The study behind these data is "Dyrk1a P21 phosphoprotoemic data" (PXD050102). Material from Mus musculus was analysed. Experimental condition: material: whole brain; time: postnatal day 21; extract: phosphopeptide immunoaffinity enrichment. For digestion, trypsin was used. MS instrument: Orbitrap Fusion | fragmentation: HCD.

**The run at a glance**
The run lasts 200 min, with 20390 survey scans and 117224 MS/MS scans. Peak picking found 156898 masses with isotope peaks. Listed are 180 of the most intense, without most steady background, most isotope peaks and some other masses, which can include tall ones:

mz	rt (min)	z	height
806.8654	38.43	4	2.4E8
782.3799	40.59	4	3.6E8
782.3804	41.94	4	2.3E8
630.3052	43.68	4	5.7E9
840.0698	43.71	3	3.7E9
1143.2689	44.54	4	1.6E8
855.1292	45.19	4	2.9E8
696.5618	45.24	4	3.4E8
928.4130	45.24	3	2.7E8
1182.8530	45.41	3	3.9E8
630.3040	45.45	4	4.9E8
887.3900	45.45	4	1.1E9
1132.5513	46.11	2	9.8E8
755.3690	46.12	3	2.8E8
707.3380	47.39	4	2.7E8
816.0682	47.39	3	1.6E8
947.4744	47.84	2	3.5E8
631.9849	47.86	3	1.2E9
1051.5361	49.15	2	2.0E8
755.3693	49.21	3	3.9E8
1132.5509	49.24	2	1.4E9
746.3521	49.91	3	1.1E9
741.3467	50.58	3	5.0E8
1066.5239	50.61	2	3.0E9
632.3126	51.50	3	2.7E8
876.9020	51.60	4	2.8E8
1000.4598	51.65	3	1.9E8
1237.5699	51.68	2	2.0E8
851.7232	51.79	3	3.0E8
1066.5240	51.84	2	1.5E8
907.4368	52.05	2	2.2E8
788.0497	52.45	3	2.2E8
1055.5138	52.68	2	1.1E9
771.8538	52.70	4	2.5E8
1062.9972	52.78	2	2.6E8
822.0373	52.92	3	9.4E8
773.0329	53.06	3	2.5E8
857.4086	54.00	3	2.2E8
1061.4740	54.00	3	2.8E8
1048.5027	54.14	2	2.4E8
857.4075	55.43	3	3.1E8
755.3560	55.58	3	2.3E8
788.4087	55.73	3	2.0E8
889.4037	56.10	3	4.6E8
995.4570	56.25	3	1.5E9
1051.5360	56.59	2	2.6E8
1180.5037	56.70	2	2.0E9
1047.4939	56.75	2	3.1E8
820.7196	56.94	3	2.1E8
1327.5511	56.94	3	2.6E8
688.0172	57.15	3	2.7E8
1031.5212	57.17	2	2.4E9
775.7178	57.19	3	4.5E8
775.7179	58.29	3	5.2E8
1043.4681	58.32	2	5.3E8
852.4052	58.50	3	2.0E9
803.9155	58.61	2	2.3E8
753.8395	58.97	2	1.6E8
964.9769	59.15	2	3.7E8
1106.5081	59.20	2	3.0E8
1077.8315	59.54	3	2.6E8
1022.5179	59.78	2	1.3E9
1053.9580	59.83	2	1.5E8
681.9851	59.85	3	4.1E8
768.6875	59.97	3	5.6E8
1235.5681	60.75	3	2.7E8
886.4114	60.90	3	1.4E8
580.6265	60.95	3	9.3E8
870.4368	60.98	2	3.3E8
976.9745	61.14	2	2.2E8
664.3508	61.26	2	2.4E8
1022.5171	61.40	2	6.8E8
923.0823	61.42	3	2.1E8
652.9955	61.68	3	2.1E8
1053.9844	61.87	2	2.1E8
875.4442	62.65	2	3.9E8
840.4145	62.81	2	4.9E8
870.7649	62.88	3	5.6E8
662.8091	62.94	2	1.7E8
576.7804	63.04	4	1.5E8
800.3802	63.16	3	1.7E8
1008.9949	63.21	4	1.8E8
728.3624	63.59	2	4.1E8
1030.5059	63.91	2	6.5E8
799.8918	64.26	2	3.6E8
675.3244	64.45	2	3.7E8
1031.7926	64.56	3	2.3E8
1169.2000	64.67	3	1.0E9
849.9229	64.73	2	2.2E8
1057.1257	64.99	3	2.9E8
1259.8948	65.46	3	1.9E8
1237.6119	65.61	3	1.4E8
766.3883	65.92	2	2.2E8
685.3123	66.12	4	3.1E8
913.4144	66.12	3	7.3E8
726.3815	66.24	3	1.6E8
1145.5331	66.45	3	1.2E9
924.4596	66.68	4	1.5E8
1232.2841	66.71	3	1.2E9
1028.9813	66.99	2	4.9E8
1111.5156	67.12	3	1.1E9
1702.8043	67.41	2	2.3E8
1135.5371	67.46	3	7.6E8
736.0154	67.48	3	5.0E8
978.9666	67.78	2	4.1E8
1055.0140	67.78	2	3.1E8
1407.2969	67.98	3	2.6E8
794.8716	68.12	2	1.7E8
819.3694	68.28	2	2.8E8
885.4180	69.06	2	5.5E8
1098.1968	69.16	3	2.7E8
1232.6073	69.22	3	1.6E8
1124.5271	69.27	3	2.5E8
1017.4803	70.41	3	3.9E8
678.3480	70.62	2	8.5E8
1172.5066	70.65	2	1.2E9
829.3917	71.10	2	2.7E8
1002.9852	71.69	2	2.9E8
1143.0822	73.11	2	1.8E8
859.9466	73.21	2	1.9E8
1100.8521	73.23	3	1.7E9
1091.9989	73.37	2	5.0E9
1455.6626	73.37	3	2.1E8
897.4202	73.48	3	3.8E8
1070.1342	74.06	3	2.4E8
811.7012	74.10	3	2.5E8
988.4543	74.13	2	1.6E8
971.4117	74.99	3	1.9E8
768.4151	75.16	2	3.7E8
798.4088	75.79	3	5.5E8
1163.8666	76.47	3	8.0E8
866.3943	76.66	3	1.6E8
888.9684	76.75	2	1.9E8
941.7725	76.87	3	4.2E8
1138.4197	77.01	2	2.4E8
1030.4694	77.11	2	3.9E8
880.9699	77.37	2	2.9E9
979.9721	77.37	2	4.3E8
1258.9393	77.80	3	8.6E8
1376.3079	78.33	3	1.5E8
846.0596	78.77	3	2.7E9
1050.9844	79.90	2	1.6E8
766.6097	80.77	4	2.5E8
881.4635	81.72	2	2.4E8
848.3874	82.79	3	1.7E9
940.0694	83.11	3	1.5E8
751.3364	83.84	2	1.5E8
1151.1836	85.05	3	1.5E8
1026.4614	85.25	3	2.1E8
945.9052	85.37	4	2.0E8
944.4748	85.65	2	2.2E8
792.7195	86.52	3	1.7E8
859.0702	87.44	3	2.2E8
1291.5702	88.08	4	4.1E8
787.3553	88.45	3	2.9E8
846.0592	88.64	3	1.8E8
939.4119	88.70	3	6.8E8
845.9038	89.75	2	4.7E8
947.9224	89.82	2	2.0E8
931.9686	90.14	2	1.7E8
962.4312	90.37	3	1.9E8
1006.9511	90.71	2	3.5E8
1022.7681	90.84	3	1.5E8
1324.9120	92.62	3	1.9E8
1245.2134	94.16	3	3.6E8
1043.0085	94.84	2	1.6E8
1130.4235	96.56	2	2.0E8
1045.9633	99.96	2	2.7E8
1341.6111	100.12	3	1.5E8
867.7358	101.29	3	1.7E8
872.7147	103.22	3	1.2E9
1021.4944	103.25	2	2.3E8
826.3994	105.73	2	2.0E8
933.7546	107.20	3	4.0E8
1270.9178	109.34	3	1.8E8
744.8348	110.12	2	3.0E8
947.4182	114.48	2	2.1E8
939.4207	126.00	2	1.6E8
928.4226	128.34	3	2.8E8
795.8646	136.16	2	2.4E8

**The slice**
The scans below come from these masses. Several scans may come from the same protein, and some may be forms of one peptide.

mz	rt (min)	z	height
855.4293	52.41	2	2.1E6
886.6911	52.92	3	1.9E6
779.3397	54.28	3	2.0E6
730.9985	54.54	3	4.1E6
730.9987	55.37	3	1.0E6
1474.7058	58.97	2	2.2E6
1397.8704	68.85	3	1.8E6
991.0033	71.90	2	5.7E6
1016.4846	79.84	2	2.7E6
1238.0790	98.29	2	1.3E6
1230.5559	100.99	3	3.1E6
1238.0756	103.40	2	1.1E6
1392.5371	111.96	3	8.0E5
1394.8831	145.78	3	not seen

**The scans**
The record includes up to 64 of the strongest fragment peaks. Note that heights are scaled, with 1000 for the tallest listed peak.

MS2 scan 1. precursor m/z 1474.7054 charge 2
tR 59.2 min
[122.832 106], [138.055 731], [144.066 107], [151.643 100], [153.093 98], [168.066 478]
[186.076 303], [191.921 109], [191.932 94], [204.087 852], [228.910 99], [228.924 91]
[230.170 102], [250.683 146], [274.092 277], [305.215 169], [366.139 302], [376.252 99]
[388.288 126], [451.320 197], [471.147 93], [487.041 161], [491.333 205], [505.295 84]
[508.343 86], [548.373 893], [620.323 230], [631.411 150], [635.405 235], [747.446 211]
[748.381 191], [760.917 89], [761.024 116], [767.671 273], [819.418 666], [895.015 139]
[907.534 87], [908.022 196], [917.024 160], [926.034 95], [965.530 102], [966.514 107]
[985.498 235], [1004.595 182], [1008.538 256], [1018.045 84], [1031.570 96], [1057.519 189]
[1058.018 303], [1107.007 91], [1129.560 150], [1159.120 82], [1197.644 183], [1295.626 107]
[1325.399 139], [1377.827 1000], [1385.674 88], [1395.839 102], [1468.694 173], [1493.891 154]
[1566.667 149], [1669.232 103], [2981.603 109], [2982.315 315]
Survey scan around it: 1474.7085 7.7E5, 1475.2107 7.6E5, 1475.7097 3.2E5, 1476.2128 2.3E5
Putative peptide: [TMTpro]-APAC[Carbamidomethyl]RS[Phospho]PLPPGGNWGPFS[Phospho]SPK[TMTpro] (low)
Annotation: y1 451.320; y2 548.373; y3 635.405; b1 376.252; y9-H2O 1385.674; intact tag 305.215

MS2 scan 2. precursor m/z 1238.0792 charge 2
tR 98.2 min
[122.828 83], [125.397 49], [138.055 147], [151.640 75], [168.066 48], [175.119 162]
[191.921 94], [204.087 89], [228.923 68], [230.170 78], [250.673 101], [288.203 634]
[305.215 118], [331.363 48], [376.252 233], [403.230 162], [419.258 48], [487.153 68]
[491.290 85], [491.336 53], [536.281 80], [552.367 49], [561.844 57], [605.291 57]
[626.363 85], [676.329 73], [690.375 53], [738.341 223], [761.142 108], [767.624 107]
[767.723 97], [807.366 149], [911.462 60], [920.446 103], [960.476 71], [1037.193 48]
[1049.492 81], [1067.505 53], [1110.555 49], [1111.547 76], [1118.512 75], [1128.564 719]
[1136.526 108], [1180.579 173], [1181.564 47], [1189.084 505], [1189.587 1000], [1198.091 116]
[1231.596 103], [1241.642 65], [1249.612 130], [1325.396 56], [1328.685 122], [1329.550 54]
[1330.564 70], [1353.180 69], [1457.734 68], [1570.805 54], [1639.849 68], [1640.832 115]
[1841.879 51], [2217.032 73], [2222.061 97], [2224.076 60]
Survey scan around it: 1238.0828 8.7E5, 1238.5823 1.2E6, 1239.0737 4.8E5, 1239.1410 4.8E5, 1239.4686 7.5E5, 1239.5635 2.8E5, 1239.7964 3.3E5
Putative peptide: [TMTpro]-AC[Carbamidomethyl]SDS[Phospho]LESIPAGQVASDDLR (high)
Annotation: y1 175.119; y2 288.203; y3 403.230; y5 605.291; y6 676.329; y9 960.476; y11 1128.564; y12 1241.642; y13 1328.685; y14 1457.734; y15 1570.805; b1 376.252; b2 536.281; b4 738.341; y11-H2O 1110.555; y11-NH3 1111.547; y18-H3PO4 1841.879; b5-H3PO4 807.366; b6-H3PO4 920.446; b7-H3PO4 1049.492; b8-H3PO4 1136.526; b9-H3PO4 1249.612; parent-H3PO4 2+ 1189.084; intact tag 305.215; parent-H3PO4 2+ isotope 1189.587

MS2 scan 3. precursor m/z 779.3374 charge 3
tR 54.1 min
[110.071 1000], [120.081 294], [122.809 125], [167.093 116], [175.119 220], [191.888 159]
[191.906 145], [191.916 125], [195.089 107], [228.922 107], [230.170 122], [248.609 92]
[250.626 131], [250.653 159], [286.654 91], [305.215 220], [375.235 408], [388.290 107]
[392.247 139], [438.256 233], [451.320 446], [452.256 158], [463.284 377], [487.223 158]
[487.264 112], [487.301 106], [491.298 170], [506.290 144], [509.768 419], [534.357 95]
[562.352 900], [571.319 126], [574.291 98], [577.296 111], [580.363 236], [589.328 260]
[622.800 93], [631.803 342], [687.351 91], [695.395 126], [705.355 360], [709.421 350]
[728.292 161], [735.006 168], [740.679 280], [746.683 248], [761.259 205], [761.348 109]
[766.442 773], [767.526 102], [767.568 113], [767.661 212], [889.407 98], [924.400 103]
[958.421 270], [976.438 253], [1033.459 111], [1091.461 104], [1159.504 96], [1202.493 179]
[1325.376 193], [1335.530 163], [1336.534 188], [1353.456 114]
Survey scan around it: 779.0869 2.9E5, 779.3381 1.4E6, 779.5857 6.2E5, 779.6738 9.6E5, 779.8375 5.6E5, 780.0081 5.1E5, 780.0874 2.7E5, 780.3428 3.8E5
Putative peptide: [TMTpro]-SAVFGHDEDSS[Phospho]DQSDLSR (medium); else [TMTpro]-SAVFGHDEDS[Phospho]SDQSDLSR (very low)
Too few site-determining ions to place the modification firmly.
Annotation for the first candidate: y1 175.119; y3 375.235; y5 577.296; y6 705.355; b1 392.247; b2 463.284; b3 562.352; b4 709.421; b5 766.442; b6 2+ 452.256; b7 2+ 509.768; b8 2+ 574.291; b9 2+ 631.803; y8-H3PO4 889.407; y9-H3PO4 976.438; y10-H3PO4 1091.461; y12-H3PO4 1335.530; b9-H2O 2+ 622.800; a3 534.357; parent-H3PO4 3+ 746.683; int GH-CO 167.093; int GH 195.089; immonium H 110.071; immonium F 120.081; intact tag 305.215; y12-H3PO4 isotope 1336.534

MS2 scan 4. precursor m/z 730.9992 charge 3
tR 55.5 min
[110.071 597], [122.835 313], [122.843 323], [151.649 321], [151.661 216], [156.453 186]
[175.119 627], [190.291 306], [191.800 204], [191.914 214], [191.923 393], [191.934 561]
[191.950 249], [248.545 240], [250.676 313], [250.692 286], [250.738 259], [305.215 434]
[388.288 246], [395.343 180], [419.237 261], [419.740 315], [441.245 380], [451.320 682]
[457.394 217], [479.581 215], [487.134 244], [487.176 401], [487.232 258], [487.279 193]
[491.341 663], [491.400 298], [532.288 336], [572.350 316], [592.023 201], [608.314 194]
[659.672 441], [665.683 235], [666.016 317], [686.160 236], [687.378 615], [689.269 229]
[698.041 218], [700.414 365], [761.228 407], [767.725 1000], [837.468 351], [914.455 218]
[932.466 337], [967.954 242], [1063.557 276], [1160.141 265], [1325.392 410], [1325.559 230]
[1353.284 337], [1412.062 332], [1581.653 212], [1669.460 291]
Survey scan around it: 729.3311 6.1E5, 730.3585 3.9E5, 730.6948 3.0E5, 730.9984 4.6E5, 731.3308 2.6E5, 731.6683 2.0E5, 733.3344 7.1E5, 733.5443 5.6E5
Putative peptide: [TMTpro]-SAS[Phospho]ETST[Phospho]PEHQGGGLLR (very low); else [TMTpro]-SAS[Phospho]ET[Phospho]STPEHQGGGLLR (very low); else [TMTpro]-SAS[Phospho]ETS[Phospho]TPEHQGGGLLR (very low); else [TMTpro]-S[Phospho]AS[Phospho]ETSTPEHQGGGLLR (very low)
Too few site-determining ions to place the modification firmly.
Annotation for the first candidate: y1 175.119; y6 572.350; y7 700.414; y8 837.468; y8 2+ 419.237; y10 1063.557; y10 2+ 532.288; immonium H 110.071; intact tag 305.215

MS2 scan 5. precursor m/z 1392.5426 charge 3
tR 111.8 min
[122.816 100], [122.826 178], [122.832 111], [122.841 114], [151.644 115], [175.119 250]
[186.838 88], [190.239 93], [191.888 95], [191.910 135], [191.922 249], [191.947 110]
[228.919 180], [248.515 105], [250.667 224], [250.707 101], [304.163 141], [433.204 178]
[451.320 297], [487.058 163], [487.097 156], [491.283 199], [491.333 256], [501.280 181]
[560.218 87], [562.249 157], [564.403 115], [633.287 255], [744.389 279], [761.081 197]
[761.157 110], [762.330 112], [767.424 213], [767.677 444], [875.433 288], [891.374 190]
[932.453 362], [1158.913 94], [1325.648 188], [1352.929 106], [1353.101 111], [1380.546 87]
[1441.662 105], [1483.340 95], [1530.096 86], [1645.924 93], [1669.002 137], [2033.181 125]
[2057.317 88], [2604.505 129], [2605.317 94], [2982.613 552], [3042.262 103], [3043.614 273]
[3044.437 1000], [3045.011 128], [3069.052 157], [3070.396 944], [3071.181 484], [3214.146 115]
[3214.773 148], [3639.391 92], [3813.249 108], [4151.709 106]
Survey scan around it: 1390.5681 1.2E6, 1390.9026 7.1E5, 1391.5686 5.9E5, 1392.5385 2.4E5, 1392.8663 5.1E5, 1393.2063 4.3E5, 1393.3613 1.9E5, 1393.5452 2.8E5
Putative peptide: [TMTpro]-YFEMGPPDAEEEEGS[Phospho]GQGEEDEEDEDEEAEEER (fairly high)
Annotation: y1 175.119; y2 304.163; y3 433.204; y4 562.249; y5 633.287; y6 762.330; y7 891.374; b3 744.389; b4 875.433; b5 932.453; b10 1441.662

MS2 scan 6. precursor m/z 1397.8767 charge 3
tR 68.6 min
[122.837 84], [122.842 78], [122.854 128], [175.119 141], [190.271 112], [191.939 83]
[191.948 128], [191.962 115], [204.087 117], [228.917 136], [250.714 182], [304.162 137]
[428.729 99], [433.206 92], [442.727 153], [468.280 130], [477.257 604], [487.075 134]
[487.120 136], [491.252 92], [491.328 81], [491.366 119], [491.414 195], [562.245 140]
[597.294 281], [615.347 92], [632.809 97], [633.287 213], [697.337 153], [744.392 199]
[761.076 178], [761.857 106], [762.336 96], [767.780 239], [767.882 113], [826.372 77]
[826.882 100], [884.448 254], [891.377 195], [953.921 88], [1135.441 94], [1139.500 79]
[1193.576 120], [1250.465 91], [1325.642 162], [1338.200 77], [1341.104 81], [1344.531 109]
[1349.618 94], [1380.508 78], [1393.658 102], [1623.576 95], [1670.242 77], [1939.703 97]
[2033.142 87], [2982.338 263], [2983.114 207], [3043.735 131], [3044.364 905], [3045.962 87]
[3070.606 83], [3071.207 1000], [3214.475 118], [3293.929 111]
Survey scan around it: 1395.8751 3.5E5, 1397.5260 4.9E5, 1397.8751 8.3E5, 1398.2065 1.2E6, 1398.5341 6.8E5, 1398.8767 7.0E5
Relative to scan 5, this peptide measures about 16.00 Da heavier. The peaks in common include scan 5's b3, y1, y2, y3, y4, y5, y6 and y7.
Putative peptide: [TMTpro]-YFEM[Oxidation]GPPDAEEEEGS[Phospho]GQGEEDEEDEDEEAEEER (fairly high)
Annotation: y1 175.119; y2 304.162; y3 433.206; y4 562.245; y5 633.287; y6 762.336; y7 891.377; y9 1135.441; y10 1250.465; y13 1623.576; b1 468.280; b2 615.347; b3 744.392; b5-CH4SO 884.448; b8-CH4SO 1193.576; b10-CH4SO 1393.658

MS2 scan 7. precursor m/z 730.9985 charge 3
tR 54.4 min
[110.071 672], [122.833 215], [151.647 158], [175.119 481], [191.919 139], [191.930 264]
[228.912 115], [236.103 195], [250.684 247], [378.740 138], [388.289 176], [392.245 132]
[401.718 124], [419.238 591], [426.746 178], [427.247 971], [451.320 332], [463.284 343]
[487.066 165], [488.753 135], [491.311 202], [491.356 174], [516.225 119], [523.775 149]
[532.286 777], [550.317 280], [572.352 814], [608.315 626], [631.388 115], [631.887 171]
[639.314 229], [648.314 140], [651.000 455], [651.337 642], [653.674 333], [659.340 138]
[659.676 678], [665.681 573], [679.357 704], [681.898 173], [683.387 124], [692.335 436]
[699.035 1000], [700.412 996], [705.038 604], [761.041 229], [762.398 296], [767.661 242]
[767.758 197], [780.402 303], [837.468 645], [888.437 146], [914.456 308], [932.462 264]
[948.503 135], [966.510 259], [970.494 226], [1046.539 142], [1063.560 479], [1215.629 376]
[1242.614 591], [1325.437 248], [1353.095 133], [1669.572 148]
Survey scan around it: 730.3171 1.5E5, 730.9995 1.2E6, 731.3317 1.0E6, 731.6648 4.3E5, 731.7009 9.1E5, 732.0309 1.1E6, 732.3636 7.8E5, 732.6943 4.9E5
Putative peptide: [TMTpro]-SASETS[Phospho]T[Phospho]PEHQGGGLLR (medium); else [TMTpro]-SASET[Phospho]ST[Phospho]PEHQGGGLLR (very low); else [TMTpro]-SASET[Phospho]S[Phospho]TPEHQGGGLLR (very low)
Too few site-determining ions to place the modification firmly.
Annotation for the first candidate: y1 175.119; y6 572.352; y7 700.412; y8 837.468; y8 2+ 419.238; y9 966.510; y10 1063.560; y10 2+ 532.286; b1 392.245; b2 463.284; b3 550.317; b4 679.357; b5 780.402; y7-NH3 683.387; y9-H2O 948.503; y10-NH3 1046.539; y10-NH3 2+ 523.775; b5-H2O 762.398; immonium H 110.071

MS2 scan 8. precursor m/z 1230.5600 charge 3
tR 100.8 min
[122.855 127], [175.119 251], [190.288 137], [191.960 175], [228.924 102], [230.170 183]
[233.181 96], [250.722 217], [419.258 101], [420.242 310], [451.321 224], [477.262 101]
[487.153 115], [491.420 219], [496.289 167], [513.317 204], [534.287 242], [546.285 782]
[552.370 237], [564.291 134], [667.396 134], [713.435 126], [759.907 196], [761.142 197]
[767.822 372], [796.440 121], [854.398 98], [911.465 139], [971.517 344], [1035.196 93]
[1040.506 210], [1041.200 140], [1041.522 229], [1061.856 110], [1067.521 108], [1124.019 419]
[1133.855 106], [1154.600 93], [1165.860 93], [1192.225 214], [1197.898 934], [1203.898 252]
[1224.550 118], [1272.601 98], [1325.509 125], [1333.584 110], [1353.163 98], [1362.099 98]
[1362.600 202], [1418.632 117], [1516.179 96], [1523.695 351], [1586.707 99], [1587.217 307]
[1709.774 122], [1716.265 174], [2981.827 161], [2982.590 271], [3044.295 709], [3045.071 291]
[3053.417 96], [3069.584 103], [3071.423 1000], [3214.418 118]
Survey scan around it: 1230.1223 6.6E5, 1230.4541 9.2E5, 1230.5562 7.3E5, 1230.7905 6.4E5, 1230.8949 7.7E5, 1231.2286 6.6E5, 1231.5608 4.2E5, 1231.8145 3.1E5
Putative peptide: [TMTpro]-DGS[Phospho]PLLGGC[Carbamidomethyl]SDSSGSLREEEGEDEESLPQLR (fairly high)
Annotation: y1 175.119; y4 513.317; y6 713.435; y8 971.517; y11 1272.601; y20 2+ 1124.019; y24 2+ 1333.584; y25 2+ 1362.099; y26 2+ 1418.632; y28 2+ 1523.695; b1 420.242; b2 477.262; b5 854.398; y4-NH3 496.289; y30-H3PO4 2+ 1586.707; b3-H3PO4 546.285; parent-H3PO4 3+ 1197.898; parent-H2O 3+ 1224.550; y25 2+ isotope 1362.600; y30-H3PO4 2+ isotope 1587.217

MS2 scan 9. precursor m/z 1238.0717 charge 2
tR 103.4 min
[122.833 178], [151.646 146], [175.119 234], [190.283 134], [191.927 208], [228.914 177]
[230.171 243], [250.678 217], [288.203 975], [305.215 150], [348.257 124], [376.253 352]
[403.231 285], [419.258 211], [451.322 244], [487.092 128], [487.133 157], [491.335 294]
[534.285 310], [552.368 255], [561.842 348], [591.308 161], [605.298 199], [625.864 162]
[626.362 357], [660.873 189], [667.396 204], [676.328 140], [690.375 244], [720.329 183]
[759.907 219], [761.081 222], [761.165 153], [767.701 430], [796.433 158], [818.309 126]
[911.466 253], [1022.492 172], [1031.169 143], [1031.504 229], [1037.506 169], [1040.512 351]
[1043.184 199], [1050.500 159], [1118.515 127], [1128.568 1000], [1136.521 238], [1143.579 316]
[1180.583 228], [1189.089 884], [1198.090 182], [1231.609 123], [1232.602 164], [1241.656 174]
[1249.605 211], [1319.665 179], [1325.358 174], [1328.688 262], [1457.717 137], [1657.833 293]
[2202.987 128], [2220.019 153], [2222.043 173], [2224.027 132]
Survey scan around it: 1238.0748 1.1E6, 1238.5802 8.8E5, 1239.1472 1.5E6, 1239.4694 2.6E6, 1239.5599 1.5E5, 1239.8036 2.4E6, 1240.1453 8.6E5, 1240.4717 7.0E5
The same precursor as scan 2, but 5 min later. A modification may sit on another residue here, which would move the fragments between the two sites. The peaks in common include scan 2's y2, y3, y5, y6, y11, y12, y13 and y14.
Putative peptide: [TMTpro]-AC[Carbamidomethyl]S[Phospho]DSLESIPAGQVASDDLR (high)
Annotation: y1 175.119; y2 288.203; y3 403.231; y5 605.298; y6 676.328; y10 1031.504; y11 1128.568; y12 1241.656; y13 1328.688; y14 1457.717; y16 1657.833; b1 376.253; b4 818.309; b4-H3PO4 720.329; b8-H3PO4 1136.521; b9-H3PO4 1249.605; a1 348.257; parent-H3PO4 2+ 1189.089; intact tag 305.215

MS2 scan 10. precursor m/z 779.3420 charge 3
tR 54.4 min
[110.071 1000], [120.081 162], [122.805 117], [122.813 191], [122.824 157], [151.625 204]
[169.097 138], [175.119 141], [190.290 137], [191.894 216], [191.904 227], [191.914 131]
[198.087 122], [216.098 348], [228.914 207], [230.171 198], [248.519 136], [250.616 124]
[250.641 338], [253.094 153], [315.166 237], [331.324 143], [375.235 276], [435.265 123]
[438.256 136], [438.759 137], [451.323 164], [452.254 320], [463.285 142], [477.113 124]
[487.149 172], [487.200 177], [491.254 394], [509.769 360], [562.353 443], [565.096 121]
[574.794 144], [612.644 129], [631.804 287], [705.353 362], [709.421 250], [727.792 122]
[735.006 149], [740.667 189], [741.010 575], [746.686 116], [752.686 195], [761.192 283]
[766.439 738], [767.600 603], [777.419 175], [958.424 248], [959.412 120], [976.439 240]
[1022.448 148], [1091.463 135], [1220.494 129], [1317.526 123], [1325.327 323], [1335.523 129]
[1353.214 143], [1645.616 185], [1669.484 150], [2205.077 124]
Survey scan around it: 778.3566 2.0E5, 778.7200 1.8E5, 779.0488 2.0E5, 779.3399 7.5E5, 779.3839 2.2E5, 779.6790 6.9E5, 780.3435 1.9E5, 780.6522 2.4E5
Putative peptide: [TMTpro]-SAVFGHDEDSS[Phospho]DQSDLSR (low); else [TMTpro]-SAVFGHDEDS[Phospho]SDQSDLSR (low)
Too few site-determining ions to place the modification firmly.
Annotation for the first candidate: y1 175.119; y3 375.235; y6 705.353; b2 463.285; b3 562.353; b4 709.421; b5 766.439; b6 2+ 452.254; b7 2+ 509.769; b9 2+ 631.804; y9-H3PO4 976.439; y10-H3PO4 1091.463; y11-H3PO4 1220.494; y12-H3PO4 1335.523; parent-H3PO4 3+ 746.686; immonium H 110.071; immonium F 120.081

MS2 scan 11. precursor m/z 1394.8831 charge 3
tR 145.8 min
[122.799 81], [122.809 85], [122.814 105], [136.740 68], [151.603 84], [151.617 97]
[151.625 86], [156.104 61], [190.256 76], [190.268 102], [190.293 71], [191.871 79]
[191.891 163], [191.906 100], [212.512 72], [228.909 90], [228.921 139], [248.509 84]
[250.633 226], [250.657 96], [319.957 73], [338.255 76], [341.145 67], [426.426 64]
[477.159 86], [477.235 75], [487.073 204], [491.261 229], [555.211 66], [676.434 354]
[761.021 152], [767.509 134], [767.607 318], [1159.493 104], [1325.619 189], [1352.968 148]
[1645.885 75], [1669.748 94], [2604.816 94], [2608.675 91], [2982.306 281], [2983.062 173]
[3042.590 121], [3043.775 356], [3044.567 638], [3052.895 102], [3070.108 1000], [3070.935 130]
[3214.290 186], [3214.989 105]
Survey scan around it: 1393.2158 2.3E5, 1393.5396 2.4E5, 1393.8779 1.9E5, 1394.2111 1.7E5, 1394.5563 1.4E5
Putative peptide: no reliable match

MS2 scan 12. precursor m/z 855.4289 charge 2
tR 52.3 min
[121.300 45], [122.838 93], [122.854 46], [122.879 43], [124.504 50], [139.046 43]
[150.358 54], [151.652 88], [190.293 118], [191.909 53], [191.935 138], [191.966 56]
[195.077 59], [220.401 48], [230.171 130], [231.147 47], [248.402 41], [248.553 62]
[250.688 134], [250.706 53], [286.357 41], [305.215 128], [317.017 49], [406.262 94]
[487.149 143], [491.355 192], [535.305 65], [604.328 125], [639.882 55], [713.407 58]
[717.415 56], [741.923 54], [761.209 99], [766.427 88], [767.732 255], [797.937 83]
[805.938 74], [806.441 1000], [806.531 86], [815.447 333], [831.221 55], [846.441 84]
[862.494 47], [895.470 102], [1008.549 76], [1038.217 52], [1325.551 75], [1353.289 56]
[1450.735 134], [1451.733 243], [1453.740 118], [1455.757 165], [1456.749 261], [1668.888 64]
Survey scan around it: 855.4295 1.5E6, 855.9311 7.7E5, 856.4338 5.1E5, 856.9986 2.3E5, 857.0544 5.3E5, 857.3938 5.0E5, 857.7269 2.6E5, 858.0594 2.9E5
Putative peptide: [TMTpro]-TES[Phospho]IEK[TMTpro]EGE (high)
Annotation: y4 766.427; y5 895.470; y6 1008.549; b1 406.262; b2 535.305; b3-H3PO4 604.328; b4-H3PO4 717.415; b6-H3PO4 2+ 639.882; parent-H3PO4 2+ 806.441; intact tag 305.215

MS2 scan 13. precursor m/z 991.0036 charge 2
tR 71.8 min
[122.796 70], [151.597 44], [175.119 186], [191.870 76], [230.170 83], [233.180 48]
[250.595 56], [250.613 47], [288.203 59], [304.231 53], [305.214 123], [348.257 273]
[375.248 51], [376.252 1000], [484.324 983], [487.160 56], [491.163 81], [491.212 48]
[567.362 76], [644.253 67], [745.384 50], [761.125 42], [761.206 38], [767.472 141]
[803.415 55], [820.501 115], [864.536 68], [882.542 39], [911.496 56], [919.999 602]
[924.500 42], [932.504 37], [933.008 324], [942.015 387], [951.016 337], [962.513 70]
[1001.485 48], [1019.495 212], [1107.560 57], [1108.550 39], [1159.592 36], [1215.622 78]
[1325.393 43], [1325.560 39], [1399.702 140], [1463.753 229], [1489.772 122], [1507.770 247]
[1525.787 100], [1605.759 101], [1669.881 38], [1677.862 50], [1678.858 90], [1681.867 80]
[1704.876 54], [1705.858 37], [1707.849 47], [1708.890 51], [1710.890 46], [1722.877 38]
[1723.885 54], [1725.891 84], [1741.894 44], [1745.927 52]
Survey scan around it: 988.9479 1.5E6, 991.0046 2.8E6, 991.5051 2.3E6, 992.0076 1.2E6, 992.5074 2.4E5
Putative peptide: [TMTpro]-APGGSESEPVTT[Phospho]PVLR (high)
Annotation: y1 175.119; y2 288.203; y4 484.324; y8 962.513; y15 1605.759; b1 376.252; b6 803.415; b8 1019.495; b10 1215.622; y5-H3PO4 567.362; y7-H3PO4 767.472; y8-H3PO4 864.536; y15-H3PO4 1507.770; b8-H2O 1001.485; b12-H3PO4 1399.702; b15-H3PO4 1708.890; a1 348.257; parent-H3PO4 2+ 942.015; intact tag 305.214

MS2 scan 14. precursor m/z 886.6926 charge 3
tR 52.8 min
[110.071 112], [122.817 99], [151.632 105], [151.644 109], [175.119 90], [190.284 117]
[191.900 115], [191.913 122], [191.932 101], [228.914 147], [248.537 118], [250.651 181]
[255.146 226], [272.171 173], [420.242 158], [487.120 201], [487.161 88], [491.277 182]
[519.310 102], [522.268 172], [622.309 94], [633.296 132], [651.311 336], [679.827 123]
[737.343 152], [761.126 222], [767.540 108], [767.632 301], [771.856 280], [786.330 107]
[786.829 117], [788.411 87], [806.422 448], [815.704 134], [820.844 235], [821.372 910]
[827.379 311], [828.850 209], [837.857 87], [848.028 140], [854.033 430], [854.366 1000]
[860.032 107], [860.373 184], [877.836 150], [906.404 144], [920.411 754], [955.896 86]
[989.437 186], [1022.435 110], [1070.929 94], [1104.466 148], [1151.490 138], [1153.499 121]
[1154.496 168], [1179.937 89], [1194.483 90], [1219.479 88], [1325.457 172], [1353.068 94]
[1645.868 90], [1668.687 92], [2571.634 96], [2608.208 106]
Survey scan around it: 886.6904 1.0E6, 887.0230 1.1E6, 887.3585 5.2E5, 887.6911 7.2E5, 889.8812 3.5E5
Putative peptide: [TMTpro]-DVGTEPRS[Phospho]DDDS[Phospho]PGDESYPR (high)
Annotation: y1 175.119; y2 272.171; y4 522.268; y5 651.311; y8 920.411; b1 420.242; b2 519.310; b5 806.422; b11 2+ 786.330; y2-NH3 255.146; y5-H2O 633.296; y9-H3PO4 989.437; y10-H3PO4 1104.466; y11-H3PO4 1219.479; y15-H3PO4 2+ 877.836; y19-H3PO4 2+ 1070.929; b5-H2O 788.411; b10-H3PO4 2+ 679.827; b11-H3PO4 2+ 737.343; b12-H3PO4 2+ 820.844; parent-H3PO4 3+ 854.033; b11 2+ isotope 786.829; parent-H3PO4 3+ isotope 854.366

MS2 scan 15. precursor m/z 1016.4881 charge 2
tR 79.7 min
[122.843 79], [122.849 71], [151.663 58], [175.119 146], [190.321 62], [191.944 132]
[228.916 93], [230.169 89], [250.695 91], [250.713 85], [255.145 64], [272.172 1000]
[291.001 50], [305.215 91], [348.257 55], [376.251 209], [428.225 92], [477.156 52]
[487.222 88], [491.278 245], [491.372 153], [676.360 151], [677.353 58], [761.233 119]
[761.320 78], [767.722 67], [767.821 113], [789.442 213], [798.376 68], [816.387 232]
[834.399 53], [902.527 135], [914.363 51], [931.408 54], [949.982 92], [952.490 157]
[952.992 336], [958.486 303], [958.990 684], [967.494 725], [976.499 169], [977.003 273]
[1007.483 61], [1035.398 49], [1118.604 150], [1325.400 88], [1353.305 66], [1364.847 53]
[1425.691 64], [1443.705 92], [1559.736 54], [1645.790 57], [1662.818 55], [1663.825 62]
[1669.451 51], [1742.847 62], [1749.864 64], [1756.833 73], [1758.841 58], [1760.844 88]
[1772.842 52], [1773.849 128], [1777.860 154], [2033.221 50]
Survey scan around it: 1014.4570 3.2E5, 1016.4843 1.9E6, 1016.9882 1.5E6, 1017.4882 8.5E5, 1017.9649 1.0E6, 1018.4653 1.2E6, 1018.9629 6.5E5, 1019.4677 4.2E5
Putative peptide: [TMTpro]-ADANLLTDTGTESS[Phospho]PR (fairly high); else [TMTpro]-ADANLLTDTGTES[Phospho]SPR (very low)
Too few site-determining ions to place the modification firmly.
Annotation for the first candidate: y1 175.119; y2 272.172; y8 914.363; b1 376.251; b2 491.278; b4 676.360; b5 789.442; b6 902.527; b8 1118.604; y2-NH3 255.145; y4-H3PO4 428.225; y8-H3PO4 816.387; y9-H3PO4 931.408; y14-H3PO4 1443.705; b14-H3PO4 1662.818; a1 348.257; parent-H3PO4 2+ 967.494; parent-H2O 2+ 1007.483; intact tag 305.215; b14-H3PO4 isotope 1663.825

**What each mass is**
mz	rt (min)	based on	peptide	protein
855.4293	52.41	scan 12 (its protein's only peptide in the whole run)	[TMTpro]-TES[Phospho]IEK[TMTpro]EGE	Hmgn3 (rests on one peptide)
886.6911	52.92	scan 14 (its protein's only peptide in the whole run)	[TMTpro]-DVGTEPRS[Phospho]DDDS[Phospho]PGDESYPR	Lyst (rests on one peptide)
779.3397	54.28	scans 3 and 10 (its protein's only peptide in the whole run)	[TMTpro]-SAVFGHDEDSS[Phospho]DQSDLSR (site uncertain)	Pcnx1 (rests on one peptide)
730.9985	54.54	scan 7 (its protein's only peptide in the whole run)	[TMTpro]-SASETS[Phospho]T[Phospho]PEHQGGGLLR (site uncertain)	Fndc5 (rests on one peptide)
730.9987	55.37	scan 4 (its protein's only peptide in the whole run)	[TMTpro]-SAS[Phospho]ETST[Phospho]PEHQGGGLLR (only a guess)	Fndc5, if the peptide is right (rests on one peptide)
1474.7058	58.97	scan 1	[TMTpro]-APAC[Carbamidomethyl]RS[Phospho]PLPPGGNWGPFS[Phospho]SPK[TMTpro] (uncertain)	Jph4, if the peptide is right
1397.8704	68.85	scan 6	[TMTpro]-YFEM[Oxidation]GPPDAEEEEGS[Phospho]GQGEEDEEDEDEEAEEER	Nisch
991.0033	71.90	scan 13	[TMTpro]-APGGSESEPVTT[Phospho]PVLR	Jph4
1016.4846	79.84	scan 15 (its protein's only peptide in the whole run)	[TMTpro]-ADANLLTDTGTESS[Phospho]PR (site uncertain)	Exosc5 (rests on one peptide)
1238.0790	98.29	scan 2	[TMTpro]-AC[Carbamidomethyl]SDS[Phospho]LESIPAGQVASDDLR	Nisch
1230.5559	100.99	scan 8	[TMTpro]-DGS[Phospho]PLLGGC[Carbamidomethyl]SDSSGSLREEEGEDEESLPQLR	Jph4
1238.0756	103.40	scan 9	[TMTpro]-AC[Carbamidomethyl]S[Phospho]DSLESIPAGQVASDDLR	Nisch
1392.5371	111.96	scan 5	[TMTpro]-YFEMGPPDAEEEEGS[Phospho]GQGEEDEEDEDEEAEEER	Nisch
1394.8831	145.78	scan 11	unlabelled	-

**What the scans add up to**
- Scans 2, 5, 6 and 9: 2 peptides of Nischarin (Nisch, Q80TM9). These scans cover residues 541-560 and 655-687 of its 1593 residues.
- Scans 8 and 13: 2 peptides of Junctophilin-4 (Jph4, Q80WT0). These scans cover residues 527-573 of its 628 residues. Scan 1 may belong here too.